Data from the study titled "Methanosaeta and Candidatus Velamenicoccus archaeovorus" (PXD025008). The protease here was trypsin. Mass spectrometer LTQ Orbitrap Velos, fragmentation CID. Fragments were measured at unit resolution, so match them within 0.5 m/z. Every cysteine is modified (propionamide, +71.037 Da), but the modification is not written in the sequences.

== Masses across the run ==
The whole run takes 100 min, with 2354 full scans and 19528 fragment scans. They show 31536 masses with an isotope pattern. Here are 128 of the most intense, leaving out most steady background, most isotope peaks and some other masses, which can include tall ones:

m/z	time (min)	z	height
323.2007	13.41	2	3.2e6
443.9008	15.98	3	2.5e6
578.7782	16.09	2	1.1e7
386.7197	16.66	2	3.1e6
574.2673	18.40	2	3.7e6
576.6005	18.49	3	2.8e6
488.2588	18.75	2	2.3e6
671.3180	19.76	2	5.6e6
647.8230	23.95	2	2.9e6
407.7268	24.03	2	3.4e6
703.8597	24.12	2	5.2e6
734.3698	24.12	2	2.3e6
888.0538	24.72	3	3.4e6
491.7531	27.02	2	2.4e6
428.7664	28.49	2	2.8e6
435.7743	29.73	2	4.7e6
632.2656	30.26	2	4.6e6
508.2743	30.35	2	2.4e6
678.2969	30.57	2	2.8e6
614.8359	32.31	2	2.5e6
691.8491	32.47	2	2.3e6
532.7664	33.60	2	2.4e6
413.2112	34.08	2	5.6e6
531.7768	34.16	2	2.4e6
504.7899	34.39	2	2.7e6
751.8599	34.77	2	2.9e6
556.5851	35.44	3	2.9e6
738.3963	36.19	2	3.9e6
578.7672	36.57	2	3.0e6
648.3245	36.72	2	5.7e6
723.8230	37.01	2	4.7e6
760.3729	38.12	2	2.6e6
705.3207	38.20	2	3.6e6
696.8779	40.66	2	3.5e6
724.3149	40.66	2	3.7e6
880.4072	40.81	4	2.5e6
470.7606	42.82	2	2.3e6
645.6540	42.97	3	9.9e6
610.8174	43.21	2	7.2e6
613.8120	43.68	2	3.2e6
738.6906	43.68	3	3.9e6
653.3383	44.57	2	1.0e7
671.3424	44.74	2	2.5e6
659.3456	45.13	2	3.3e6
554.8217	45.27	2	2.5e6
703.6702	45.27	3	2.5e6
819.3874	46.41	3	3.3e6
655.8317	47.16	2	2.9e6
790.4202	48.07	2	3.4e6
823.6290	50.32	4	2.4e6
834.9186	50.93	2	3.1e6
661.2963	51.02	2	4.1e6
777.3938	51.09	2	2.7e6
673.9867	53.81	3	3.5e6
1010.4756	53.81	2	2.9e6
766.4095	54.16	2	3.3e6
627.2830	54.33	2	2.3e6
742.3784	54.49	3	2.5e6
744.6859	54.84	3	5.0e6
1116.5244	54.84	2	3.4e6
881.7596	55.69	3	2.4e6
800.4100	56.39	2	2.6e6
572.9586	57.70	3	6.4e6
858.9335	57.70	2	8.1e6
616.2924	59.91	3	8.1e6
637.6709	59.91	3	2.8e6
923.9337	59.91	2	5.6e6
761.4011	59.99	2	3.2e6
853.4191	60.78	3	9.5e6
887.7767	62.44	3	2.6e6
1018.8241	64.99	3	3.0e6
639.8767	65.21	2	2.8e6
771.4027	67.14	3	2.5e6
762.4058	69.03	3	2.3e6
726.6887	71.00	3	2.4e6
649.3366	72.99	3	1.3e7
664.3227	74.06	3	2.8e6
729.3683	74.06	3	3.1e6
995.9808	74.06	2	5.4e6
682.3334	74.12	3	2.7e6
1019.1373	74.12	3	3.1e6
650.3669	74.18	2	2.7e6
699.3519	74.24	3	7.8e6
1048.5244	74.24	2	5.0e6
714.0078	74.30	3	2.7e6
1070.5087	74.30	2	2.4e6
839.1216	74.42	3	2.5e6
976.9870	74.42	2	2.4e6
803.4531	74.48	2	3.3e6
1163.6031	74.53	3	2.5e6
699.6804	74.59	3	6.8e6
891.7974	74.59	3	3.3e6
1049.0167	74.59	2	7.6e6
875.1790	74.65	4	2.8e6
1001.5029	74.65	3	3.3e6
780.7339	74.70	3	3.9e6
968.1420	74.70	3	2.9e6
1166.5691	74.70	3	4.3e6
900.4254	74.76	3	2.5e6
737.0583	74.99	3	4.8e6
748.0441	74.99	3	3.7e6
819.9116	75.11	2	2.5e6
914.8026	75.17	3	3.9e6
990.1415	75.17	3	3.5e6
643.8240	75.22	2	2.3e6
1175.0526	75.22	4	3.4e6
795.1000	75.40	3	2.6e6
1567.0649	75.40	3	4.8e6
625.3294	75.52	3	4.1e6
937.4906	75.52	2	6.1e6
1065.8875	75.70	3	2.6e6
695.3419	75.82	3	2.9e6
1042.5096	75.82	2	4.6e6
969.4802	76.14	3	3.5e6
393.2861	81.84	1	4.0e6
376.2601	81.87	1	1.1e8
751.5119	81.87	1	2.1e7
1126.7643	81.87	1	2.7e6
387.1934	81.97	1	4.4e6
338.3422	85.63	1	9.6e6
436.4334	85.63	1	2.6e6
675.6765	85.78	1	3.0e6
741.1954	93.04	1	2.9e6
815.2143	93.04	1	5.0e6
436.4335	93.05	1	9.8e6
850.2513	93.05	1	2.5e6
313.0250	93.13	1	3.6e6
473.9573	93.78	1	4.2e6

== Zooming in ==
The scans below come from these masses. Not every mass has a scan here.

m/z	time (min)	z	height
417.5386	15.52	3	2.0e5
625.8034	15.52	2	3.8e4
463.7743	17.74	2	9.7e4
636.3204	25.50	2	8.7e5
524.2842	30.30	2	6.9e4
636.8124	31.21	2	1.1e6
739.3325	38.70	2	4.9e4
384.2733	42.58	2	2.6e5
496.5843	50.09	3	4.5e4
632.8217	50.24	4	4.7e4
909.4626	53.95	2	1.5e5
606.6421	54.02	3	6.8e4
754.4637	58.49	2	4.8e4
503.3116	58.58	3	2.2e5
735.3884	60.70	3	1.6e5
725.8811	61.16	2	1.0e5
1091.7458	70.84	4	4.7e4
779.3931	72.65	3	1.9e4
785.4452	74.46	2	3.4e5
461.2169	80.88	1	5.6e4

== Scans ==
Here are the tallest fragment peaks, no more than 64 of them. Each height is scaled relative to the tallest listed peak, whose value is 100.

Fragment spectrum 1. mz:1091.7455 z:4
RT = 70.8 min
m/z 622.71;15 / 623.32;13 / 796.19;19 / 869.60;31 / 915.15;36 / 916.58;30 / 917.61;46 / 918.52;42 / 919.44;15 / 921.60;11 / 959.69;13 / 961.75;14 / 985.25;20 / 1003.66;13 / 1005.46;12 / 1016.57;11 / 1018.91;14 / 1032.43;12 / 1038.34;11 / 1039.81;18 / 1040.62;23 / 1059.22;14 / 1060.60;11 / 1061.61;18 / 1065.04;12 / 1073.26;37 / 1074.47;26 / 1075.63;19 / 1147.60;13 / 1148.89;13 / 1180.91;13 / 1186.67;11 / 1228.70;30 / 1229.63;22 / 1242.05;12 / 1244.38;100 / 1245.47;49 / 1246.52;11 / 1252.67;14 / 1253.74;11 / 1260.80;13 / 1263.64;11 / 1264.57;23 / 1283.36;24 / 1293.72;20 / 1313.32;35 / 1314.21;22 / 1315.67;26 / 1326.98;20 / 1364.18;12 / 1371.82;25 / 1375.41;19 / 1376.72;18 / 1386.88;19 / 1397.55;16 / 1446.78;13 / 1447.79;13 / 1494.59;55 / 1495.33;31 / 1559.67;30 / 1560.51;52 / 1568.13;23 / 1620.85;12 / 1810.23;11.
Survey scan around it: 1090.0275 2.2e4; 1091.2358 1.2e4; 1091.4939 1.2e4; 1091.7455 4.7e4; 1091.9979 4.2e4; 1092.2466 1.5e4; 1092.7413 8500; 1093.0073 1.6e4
Leading candidate: YSISTNRWDEPIQFPASNSYGSQICAMPSGEEIFYM(ox)R picked at isotope +2
How sure: 70%
Alternative assignments: YSISTN(deam)RWDEPIQFPASNSYGSQICAMPSGEEIFYM(ox)R picked at isotope +1 [10%]; YSISTNRWDEPIQFPASN(deam)SYGSQICAMPSGEEIFYM(ox)R picked at isotope +1 [5%]; none of these [15%]
Identified fragments (first sequence): y8+ at 1060.60, y9+ at 1147.60, y10+ at 1244.38, y11+ at 1375.41, y12+ at 1446.78, y21++ at 1228.70, y22++ at 1264.57, y23++ at 1313.32, y24++ at 1386.88, b10+ at 1252.67, b13++ at 796.19, b14++ at 869.60, b24++ at 1371.82, b26++ at 1494.59, b27++ at 1559.67, b22-H2O++ at 1242.05, y17++ or y7+ at 1003.66, y10+ isotope at 1245.47, b10+ isotope at 1253.74, y12+ isotope at 1447.79

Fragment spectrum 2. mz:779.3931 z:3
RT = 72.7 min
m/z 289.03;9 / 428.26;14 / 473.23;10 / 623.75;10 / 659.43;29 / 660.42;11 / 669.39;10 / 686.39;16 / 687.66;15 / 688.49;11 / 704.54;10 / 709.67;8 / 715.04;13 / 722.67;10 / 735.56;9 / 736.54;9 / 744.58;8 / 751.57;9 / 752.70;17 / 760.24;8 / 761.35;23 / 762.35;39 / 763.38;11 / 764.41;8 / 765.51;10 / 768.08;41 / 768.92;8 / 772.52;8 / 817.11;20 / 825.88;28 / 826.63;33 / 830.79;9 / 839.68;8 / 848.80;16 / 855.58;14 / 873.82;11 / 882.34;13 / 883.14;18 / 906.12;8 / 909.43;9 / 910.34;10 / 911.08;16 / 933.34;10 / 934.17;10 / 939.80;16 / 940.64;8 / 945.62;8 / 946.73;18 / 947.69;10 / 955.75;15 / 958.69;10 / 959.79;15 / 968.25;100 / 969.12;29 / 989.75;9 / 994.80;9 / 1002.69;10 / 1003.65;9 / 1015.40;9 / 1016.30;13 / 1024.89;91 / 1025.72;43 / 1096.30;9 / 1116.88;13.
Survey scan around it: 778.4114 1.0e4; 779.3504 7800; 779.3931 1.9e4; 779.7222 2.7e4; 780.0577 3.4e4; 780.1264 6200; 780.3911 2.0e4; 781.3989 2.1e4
Leading candidate: NCLGNIFEKPFTEIWNSPR
How sure: 90%
Identified fragments: y4+ at 473.23, y5+ at 659.43, y6+ at 772.52, y8+ at 1002.69, y10++ at 623.75, y12++ at 752.70, y13++ at 825.88, y14++ at 882.34, y15++ at 939.80, y16++ at 968.25, y17++ at 1024.89, b2+ at 289.03, b6+ at 686.39, b14++ at 839.68, b16++ at 989.75, b6-NH3+ at 669.39, y5+ isotope at 660.42

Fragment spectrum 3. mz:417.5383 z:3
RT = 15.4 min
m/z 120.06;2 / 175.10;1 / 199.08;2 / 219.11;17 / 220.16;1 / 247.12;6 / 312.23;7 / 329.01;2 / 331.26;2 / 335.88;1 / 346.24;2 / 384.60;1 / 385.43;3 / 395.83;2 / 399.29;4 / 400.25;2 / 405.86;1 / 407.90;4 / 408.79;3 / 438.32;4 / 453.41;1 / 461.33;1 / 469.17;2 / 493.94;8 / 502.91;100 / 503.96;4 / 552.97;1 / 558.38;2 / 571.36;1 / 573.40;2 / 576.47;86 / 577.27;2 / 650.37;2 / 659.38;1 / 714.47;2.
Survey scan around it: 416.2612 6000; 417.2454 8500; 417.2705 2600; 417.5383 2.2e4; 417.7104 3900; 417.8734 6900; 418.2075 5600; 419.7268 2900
Leading candidate: VFEREEDAQK
How sure: 99%
Identified fragments: y3+ at 346.24, y7++ at 438.32, y8++ at 502.91, y9++ at 576.47, b2+ at 247.12, y8-H2O++ at 493.94, a2+ at 219.11

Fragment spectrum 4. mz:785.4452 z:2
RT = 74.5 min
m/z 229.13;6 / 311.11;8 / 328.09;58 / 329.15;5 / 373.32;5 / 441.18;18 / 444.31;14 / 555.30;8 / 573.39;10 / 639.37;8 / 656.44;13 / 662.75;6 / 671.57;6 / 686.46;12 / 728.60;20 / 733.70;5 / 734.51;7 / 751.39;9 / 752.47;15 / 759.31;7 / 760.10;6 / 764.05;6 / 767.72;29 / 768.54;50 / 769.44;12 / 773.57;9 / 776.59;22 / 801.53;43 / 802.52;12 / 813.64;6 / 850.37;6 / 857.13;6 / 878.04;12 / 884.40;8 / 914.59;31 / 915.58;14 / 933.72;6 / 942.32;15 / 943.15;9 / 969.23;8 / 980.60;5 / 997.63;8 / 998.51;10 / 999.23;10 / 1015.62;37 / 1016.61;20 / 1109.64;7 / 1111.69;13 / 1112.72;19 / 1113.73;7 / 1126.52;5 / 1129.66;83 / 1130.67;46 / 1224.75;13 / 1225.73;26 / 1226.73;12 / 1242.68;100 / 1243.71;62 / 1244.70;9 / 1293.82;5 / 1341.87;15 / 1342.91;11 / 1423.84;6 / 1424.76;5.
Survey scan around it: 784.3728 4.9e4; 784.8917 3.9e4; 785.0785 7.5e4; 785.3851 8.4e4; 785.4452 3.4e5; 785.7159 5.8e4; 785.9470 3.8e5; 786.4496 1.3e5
Leading candidate: NNVLNTLDLEALLK
How sure: 99%
Identified fragments: y3+ at 373.32, y4+ at 444.31, y5+ at 573.39, y6+ at 686.46, y7+ at 801.53, y8+ at 914.59, y9+ at 1015.62, y10+ at 1129.66, y11+ at 1242.68, y12+ at 1341.87, y12++ at 671.57, y13++ at 728.60, b2+ at 229.13, b3+ at 328.09, b4+ at 441.18, b6+ at 656.44, b8+ at 884.40, b10+ at 1126.52, b13+ at 1423.84, y9-NH3+ at 998.51, y10-H2O+ at 1111.69, y10-NH3+ at 1112.72, y11-H2O+ at 1224.75, y11-NH3+ at 1225.73, b3-NH3+ at 311.11, b6-NH3+ at 639.37, b7-H2O+ at 751.39, b7-NH3+ at 752.47, b9-NH3+ at 980.60, b10-NH3+ at 1109.64, b12-NH3+ at 1293.82, prec-H2O++ at 776.59, y7+ isotope at 802.52, y8+ isotope at 915.58, y9+ isotope at 1016.61, y10-NH3+ isotope at 1113.73, y10+ isotope at 1130.67, y11-NH3+ isotope at 1226.73, y11+ isotope at 1243.71, y12+ isotope at 1342.91, b13+ isotope at 1424.76

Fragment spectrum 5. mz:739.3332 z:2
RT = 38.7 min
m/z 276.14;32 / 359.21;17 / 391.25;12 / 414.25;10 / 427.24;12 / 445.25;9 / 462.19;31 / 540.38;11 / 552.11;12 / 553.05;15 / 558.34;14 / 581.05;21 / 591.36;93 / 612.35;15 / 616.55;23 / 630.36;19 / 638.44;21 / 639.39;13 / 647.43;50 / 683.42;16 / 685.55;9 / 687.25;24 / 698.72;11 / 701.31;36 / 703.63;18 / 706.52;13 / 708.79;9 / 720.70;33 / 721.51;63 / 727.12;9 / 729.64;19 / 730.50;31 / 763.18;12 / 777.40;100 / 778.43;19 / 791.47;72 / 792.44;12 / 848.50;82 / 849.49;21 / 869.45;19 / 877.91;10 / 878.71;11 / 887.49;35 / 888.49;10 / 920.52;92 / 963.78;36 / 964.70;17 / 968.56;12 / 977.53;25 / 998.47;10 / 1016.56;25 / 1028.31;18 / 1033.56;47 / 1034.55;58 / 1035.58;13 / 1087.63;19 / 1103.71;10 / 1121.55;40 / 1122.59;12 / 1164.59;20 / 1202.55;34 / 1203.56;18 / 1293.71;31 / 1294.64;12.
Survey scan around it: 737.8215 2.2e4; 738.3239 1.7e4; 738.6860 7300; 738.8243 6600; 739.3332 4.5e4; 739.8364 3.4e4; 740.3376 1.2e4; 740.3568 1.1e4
Leading candidate: ALGDSGEAWEADTR
How sure: 99%
Identified fragments: y2+ at 276.14, y3+ at 391.25, y4+ at 462.19, y5+ at 591.36, y6+ at 777.40, y7+ at 848.50, y8+ at 977.53, y9+ at 1034.55, y10+ at 1121.55, y12+ at 1293.71, y12++ at 647.43, b7+ at 630.36, b8+ at 701.31, b9+ at 887.49, b10+ at 1016.56, b11+ at 1087.63, b12+ at 1202.55, y4-NH3+ at 445.25, b7-H2O+ at 612.35, b8-H2O+ at 683.42, b9-H2O+ at 869.45, b10-H2O+ at 998.47, prec-H2O++ at 730.50, y6+ isotope at 778.43, y7+ isotope at 849.49, b9+ isotope at 888.49, y9+ isotope at 1035.58, y10+ isotope at 1122.59, b12+ isotope at 1203.56, y12+ isotope at 1294.64

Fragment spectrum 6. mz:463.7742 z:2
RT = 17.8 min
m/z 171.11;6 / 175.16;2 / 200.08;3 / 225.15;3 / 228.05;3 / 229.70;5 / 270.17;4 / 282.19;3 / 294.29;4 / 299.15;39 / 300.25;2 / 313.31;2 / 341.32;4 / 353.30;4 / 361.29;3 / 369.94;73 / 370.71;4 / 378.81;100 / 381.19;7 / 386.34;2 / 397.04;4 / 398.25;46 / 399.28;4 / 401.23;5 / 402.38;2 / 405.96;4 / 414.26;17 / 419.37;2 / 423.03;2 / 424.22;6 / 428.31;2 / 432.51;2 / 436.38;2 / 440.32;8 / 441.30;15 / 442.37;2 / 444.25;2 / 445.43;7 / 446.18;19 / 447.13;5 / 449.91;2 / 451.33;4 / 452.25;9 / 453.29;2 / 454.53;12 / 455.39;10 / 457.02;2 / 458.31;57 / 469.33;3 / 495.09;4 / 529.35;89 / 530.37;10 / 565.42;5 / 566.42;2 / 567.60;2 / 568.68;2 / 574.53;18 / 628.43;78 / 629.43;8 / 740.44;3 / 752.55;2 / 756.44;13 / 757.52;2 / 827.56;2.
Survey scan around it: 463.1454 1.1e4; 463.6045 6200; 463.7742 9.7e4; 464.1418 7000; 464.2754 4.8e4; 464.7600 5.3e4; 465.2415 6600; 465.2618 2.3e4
Leading candidate: VAQVAPSVR
How sure: 99%
Identified fragments: y1+ at 175.16, y3+ at 361.29, y4+ at 458.31, y5+ at 529.35, y6+ at 628.43, y7+ at 756.44, y7++ at 378.81, y8+ at 827.56, y8++ at 414.26, b2+ at 171.11, b3+ at 299.15, b4+ at 398.25, b5+ at 469.33, b8+ at 752.55, y4-H2O+ at 440.32, b3-NH3+ at 282.19, b4-NH3+ at 381.19, b5-H2O+ at 451.33, b5-NH3+ at 452.25, a5+ or y4-NH3+ at 441.30, prec-H2O++ at 454.53, b4+ isotope at 399.28, b5-NH3+ isotope at 453.29, y5+ isotope at 530.37, y6+ isotope at 629.43, y7+ isotope at 757.52

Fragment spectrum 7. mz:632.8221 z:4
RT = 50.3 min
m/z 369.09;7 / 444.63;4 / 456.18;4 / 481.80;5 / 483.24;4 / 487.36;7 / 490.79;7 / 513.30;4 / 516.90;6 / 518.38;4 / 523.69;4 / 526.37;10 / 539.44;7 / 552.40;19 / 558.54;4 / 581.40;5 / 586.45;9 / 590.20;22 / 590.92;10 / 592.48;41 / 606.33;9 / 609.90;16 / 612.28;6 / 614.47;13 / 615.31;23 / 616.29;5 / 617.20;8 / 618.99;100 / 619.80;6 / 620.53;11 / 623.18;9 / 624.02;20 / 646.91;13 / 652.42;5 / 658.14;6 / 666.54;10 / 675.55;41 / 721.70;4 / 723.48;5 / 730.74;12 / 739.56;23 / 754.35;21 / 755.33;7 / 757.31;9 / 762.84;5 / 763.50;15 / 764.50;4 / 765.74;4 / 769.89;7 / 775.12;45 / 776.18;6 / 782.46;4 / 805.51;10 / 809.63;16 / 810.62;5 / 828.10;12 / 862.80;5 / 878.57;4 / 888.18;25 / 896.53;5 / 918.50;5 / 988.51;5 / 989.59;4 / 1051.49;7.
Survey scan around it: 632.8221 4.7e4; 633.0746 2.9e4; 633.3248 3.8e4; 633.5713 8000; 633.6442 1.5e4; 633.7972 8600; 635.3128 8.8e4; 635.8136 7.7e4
Leading candidate: LKYDSM(ox)PEAQLGTLEIHGPIDGK
How sure: 99%
Identified fragments: y6+ at 586.45, y7+ at 723.48, y12++ at 618.99, y14++ at 739.56, y15++ at 775.12, y17++ at 888.18, y17+++ at 592.48, b6+ at 754.35, b9+ at 1051.49, b9++ at 526.37, b11++ at 646.91, b14++ at 782.46, y12-H2O++ at 609.90, b12-H2O++ or y13-H2O++ at 666.54, y13++ or b12++ at 675.55, b6+ isotope at 755.33

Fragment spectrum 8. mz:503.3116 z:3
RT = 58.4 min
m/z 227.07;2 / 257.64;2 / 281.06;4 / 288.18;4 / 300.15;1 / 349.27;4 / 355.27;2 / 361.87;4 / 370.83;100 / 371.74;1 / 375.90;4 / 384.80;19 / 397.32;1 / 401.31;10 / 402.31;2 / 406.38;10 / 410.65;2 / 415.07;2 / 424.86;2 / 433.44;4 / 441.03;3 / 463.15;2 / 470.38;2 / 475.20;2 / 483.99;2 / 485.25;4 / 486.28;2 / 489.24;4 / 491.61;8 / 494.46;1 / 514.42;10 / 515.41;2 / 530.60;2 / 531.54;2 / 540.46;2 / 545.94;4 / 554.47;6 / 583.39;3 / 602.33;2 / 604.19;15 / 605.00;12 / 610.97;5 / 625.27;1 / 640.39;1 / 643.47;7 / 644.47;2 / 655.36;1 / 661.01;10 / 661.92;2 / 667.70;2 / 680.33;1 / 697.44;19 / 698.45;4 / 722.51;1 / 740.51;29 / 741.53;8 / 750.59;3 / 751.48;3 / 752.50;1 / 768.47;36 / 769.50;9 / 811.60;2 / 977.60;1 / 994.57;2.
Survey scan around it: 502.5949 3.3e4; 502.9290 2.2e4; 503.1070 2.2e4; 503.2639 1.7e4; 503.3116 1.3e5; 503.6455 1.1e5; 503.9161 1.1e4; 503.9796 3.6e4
Leading candidate: KLLDLNAPEIIIR
How sure: 99%
Identified fragments: y2+ at 288.18, y3+ at 401.31, y4+ at 514.42, y5+ at 643.47, y6+ at 740.51, y6++ at 370.83, y7++ at 406.38, b4+ at 470.38, b5+ at 583.39, b6+ at 697.44, b6++ at 349.27, b7+ at 768.47, b7++ at 384.80, b8++ at 433.44, b9+ at 994.57, b10++ at 554.47, b11++ at 610.97, y3+ isotope at 402.31, y4+ isotope at 515.41, y5+ isotope at 644.47, b6+ isotope at 698.45, y6+ isotope at 741.53, b7+ isotope at 769.50

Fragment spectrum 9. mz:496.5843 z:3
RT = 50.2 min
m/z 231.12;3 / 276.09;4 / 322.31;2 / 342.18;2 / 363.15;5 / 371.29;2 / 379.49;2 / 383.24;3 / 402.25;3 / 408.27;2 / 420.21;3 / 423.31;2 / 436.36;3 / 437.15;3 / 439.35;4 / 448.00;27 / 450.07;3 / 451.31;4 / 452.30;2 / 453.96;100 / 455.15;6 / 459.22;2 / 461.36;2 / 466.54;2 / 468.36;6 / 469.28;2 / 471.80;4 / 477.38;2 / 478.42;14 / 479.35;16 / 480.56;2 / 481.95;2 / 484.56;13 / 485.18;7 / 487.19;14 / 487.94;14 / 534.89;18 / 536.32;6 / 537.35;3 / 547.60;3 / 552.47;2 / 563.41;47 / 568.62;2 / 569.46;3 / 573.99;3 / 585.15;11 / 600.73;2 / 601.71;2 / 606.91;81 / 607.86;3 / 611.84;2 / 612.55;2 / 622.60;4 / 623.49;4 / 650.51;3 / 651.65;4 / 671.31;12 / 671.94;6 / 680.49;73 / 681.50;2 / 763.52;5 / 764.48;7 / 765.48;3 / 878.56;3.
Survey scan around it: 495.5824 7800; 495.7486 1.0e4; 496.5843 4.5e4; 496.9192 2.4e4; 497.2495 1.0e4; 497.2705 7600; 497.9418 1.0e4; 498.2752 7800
Leading candidate: GAFSGPAAADALFHR
How sure: 95%
Identified fragments: y3+ at 459.22, y10++ at 534.89, y11++ at 563.41, y12++ at 606.91, y13++ at 680.49, y13+++ at 453.96, b3+ at 276.09, b4+ at 363.15, b5+ at 420.21, y13-H2O++ at 671.31, y13-H2O+++ at 448.00

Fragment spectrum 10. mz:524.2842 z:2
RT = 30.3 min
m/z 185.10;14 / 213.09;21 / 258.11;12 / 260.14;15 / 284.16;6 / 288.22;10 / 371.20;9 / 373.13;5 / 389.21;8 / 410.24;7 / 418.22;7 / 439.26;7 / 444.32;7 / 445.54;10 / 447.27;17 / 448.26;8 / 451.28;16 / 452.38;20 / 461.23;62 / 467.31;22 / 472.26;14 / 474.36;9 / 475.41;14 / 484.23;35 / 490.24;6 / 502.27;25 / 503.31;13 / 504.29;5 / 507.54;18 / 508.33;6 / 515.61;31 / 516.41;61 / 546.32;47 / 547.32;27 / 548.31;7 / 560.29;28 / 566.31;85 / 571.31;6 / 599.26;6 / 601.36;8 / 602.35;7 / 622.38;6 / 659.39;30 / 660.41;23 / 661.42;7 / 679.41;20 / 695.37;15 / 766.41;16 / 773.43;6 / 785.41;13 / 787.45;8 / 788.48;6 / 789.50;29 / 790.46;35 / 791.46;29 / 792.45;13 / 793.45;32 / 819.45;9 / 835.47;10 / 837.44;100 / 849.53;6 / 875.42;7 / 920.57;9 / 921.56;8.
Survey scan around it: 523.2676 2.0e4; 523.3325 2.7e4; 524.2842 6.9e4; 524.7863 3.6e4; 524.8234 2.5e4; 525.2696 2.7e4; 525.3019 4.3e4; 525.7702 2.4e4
Leading candidate: TGVMIVNTGR
How sure: 99%
Identified fragments: y4+ at 447.27, y5+ at 546.32, y6+ at 659.39, y7+ at 790.46, y8++ at 445.54, b3+ at 258.11, b4+ at 389.21, b5+ at 502.27, b6+ at 601.36, y7-NH3+ at 773.43, b4-H2O+ at 371.20, b5-H2O+ at 484.23, prec-H2O++ at 515.61

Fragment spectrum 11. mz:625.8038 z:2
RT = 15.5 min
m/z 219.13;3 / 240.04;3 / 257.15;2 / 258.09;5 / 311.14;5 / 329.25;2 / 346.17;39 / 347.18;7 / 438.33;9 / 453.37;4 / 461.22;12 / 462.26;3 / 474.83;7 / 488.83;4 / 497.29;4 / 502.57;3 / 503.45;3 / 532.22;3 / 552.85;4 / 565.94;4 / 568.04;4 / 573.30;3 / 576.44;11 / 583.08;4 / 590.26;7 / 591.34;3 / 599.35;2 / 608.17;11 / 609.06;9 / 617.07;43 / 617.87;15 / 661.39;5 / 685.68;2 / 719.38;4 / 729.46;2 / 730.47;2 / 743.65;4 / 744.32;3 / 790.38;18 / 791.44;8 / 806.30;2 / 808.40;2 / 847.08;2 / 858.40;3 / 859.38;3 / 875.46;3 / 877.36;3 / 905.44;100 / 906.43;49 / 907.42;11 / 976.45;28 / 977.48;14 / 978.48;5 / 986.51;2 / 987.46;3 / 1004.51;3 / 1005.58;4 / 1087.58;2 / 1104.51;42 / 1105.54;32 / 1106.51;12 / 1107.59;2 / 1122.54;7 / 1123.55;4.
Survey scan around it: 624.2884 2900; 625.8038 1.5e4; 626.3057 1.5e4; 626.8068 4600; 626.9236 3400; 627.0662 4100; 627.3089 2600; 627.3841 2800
The same neutral mass as scan 3, in a different charge state and at about the same time. Recurring here: that scan's y3+, y7++ and y9++.
Leading candidate: VFEREEDAQK
How sure: 99%
Identified fragments: y3+ at 346.17, y4+ at 461.22, y5+ at 590.26, y6+ at 719.38, y7+ at 875.46, y7++ at 438.33, y8+ at 1004.51, y9++ at 576.44, b4+ at 532.22, b5+ at 661.39, b6+ at 790.38, b7+ at 905.44, b8+ at 976.45, b9+ at 1104.51, y2-H2O+ at 257.15, y2-NH3+ at 258.09, y3-NH3+ at 329.25, y5-NH3+ at 573.30, y7-NH3+ at 858.40, y8-H2O+ at 986.51, y8-NH3+ at 987.46, a2+ at 219.13, prec-H2O++ at 617.07, y4+ isotope at 462.26, y5+ isotope at 591.34, b6+ isotope at 791.44, b7+ isotope at 906.43, b8+ isotope at 977.48, b9+ isotope at 1105.54

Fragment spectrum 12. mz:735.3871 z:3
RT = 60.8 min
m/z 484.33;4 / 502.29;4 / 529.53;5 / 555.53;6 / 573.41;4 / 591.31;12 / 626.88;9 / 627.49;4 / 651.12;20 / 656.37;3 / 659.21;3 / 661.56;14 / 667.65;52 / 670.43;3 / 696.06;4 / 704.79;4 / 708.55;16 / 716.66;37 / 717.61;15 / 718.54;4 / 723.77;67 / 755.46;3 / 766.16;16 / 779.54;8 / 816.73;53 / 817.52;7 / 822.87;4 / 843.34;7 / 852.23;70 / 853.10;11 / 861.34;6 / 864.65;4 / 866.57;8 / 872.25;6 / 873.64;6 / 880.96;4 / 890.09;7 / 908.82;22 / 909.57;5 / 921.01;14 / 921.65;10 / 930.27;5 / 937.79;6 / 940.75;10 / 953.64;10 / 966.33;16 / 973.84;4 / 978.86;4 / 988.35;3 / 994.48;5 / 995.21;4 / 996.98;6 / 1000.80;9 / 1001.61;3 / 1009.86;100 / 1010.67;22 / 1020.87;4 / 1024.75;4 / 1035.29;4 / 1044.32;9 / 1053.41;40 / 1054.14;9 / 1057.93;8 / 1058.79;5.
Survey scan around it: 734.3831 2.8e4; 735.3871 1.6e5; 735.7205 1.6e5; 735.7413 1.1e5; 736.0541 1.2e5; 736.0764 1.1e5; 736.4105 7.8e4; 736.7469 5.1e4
Leading candidate: VSSDLATVMGSVSPIQEIKDK
How sure: 99%
Identified fragments: y7+ at 873.64, y12++ at 651.12, y13++ at 716.66, y14++ at 766.16, y15++ at 816.73, y16++ at 852.23, y17++ at 908.82, y18++ at 966.33, y19++ at 1009.86, y20++ at 1053.41, b5+ at 502.29, b6+ at 573.41, b7-H2O+ at 656.37

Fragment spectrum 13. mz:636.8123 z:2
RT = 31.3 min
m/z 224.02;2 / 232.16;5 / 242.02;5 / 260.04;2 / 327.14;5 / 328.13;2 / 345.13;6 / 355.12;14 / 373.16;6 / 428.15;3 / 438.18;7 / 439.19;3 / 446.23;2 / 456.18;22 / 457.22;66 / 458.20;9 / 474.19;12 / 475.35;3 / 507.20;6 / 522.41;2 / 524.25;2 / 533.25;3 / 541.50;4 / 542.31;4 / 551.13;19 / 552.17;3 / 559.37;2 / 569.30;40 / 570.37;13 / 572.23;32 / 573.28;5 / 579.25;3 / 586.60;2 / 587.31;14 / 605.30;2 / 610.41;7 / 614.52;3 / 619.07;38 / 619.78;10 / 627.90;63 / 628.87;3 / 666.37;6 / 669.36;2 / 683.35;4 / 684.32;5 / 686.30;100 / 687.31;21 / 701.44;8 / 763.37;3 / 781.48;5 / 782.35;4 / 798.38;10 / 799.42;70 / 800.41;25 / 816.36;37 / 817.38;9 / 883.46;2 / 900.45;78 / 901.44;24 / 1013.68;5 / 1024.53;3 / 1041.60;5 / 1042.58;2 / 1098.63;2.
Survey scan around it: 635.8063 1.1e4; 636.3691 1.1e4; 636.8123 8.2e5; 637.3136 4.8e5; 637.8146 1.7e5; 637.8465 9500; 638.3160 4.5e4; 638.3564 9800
Leading candidate: N(deam)GSLTINDPQGR
How sure: 99%
Identified fragments: y4+ at 457.22, y5+ at 572.23, y6+ at 686.30, y7+ at 799.42, y8+ at 900.45, y10++ at 551.13, y11++ at 579.25, b3+ at 260.04, b4+ at 373.16, b5+ at 474.19, b6+ at 587.31, b7+ at 701.44, b8+ at 816.36, b10+ at 1041.60, b11+ at 1098.63, y6-NH3+ at 669.36, y7-H2O+ at 781.48, y8-NH3+ at 883.46, b3-H2O+ at 242.02, b4-H2O+ at 355.12, b5-H2O+ at 456.18, b6-H2O+ at 569.30, b7-H2O+ at 683.35, b7-NH3+ at 684.32, b8-H2O+ at 798.38, b10-NH3+ at 1024.53, a4+ at 345.13, a5+ at 446.23, prec-H2O++ at 627.90, y4+ isotope at 458.20, b5+ isotope at 475.35, b6-H2O+ isotope at 570.37, y5+ isotope at 573.28, y6+ isotope at 687.31, y7+ isotope at 800.41, b8+ isotope at 817.38, y8+ isotope at 901.44, b10+ isotope at 1042.58

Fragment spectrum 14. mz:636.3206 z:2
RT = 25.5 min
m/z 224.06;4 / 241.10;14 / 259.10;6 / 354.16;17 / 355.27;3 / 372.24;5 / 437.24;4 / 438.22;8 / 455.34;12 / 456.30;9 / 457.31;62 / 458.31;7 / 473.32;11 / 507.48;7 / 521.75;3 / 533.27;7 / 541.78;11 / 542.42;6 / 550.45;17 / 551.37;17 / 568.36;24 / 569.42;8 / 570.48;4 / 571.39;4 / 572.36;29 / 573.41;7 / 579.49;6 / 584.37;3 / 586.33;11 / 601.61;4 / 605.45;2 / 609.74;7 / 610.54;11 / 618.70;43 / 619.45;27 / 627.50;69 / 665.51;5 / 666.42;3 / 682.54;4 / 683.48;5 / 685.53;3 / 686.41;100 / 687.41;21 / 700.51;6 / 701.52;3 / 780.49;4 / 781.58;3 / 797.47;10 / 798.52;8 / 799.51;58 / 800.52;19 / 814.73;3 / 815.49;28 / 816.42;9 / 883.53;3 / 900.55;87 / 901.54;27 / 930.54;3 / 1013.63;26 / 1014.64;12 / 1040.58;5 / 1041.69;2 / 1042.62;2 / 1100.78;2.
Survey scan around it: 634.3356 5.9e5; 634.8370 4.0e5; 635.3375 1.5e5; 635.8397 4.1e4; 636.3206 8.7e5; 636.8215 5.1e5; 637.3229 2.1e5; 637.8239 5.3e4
Relative to scan 13, this peptide measures about 0.98 Da lighter. Shared peaks include that scan's y4+, y5+, y6+, y7+, y8+ and y11++.
Leading candidate: NGSLTINDPQGR
How sure: 99%
Identified fragments: y4+ at 457.31, y5+ at 572.36, y6+ at 686.41, y7+ at 799.51, y8+ at 900.55, y9+ at 1013.63, y9++ at 507.48, y10+ at 1100.78, y11++ at 579.49, b3+ at 259.10, b4+ at 372.24, b5+ at 473.32, b6+ at 586.33, b7+ at 700.51, b8+ at 815.49, b10+ at 1040.58, y8-NH3+ at 883.53, b3-H2O+ at 241.10, b4-H2O+ at 354.16, b5-H2O+ at 455.34, b6-H2O+ at 568.36, b7-H2O+ at 682.54, b7-NH3+ at 683.48, b8-H2O+ at 797.47, prec-H2O++ at 627.50, y4+ isotope at 458.31, y5+ isotope at 573.41, y6+ isotope at 687.41, b7+ isotope at 701.52, y7+ isotope at 800.52, b8+ isotope at 816.42, y8+ isotope at 901.54, y9+ isotope at 1014.64, b10+ isotope at 1041.69

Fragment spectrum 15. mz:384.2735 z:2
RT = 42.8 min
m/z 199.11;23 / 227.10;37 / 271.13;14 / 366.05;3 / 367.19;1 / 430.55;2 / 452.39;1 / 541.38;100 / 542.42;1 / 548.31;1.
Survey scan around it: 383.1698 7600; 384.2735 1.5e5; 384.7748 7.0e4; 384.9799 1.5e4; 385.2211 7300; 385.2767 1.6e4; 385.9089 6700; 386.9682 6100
Leading candidate: LLPILAK
How sure: 60%
Alternative assignments: none of these [40%]
Identified fragments: y5+ at 541.38, y5++ at 271.13, b2+ at 227.10, a2+ at 199.11, y5+ isotope at 542.42

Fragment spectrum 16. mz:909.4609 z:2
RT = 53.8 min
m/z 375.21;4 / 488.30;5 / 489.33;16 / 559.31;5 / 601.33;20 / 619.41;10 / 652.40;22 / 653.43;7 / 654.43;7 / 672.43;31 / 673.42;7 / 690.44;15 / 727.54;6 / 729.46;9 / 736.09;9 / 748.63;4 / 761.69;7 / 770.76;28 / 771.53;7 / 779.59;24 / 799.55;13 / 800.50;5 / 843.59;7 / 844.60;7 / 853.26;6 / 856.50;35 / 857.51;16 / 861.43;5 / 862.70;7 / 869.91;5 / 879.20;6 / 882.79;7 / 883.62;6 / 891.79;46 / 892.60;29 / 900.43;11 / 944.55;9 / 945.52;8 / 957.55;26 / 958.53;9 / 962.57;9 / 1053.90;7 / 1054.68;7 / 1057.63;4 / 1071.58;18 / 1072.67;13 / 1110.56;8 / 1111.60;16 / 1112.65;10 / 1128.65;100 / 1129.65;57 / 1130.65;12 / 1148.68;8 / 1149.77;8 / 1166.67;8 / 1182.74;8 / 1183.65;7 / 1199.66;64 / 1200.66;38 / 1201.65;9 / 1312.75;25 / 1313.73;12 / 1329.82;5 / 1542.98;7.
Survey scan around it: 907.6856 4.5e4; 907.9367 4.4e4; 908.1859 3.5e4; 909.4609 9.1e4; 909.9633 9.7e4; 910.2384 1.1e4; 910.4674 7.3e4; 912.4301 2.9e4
Leading candidate: IFSGTLAGNTGFYNVTR
How sure: 99%
Identified fragments: y3+ at 375.21, y4+ at 489.33, y5+ at 652.40, y6+ at 799.55, y7+ at 856.50, y8+ at 957.55, y9+ at 1071.58, y10+ at 1128.65, y11+ at 1199.66, y12+ at 1312.75, y14++ at 736.09, y15++ at 779.59, b6+ at 619.41, b7+ at 690.44, b9+ at 861.43, b10+ at 962.57, b12+ at 1166.67, b13+ at 1329.82, b15+ at 1542.98, y10-H2O+ at 1110.56, y10-NH3+ at 1111.60, b5-H2O+ at 488.30, b6-H2O+ at 601.33, b7-H2O+ at 672.43, b8-H2O+ at 729.46, b9-H2O+ at 843.59, b10-H2O+ at 944.55, b12-H2O+ at 1148.68, prec-H2O++ at 900.43, y5+ isotope at 653.43, y6+ isotope at 800.50, y7+ isotope at 857.51, y8+ isotope at 958.53, y9+ isotope at 1072.67, y10-NH3+ isotope at 1112.65, y10+ isotope at 1129.65, y11+ isotope at 1200.66, y12+ isotope at 1313.73

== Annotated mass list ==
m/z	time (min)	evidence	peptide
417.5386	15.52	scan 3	VFEREEDAQK
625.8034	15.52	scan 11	VFEREEDAQK
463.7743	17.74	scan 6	VAQVAPSVR
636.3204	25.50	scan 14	NGSLTINDPQGR
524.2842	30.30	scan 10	TGVMIVNTGR
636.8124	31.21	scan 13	N(deam)GSLTINDPQGR
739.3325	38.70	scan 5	ALGDSGEAWEADTR
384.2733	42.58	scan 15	LLPILAK (uncertain)
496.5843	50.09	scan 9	GAFSGPAAADALFHR
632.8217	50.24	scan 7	LKYDSM(ox)PEAQLGTLEIHGPIDGK
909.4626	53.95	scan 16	IFSGTLAGNTGFYNVTR
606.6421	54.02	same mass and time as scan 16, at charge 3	IFSGTLAGNTGFYNVTR
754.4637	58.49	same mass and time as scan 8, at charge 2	KLLDLNAPEIIIR
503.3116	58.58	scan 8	KLLDLNAPEIIIR
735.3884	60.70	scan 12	VSSDLATVMGSVSPIQEIKDK
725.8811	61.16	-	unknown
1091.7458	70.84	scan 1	YSISTNRWDEPIQFPASNSYGSQICAMPSGEEIFYM(ox)R picked at isotope +2 (uncertain)
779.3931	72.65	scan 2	NCLGNIFEKPFTEIWNSPR
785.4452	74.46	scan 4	NNVLNTLDLEALLK
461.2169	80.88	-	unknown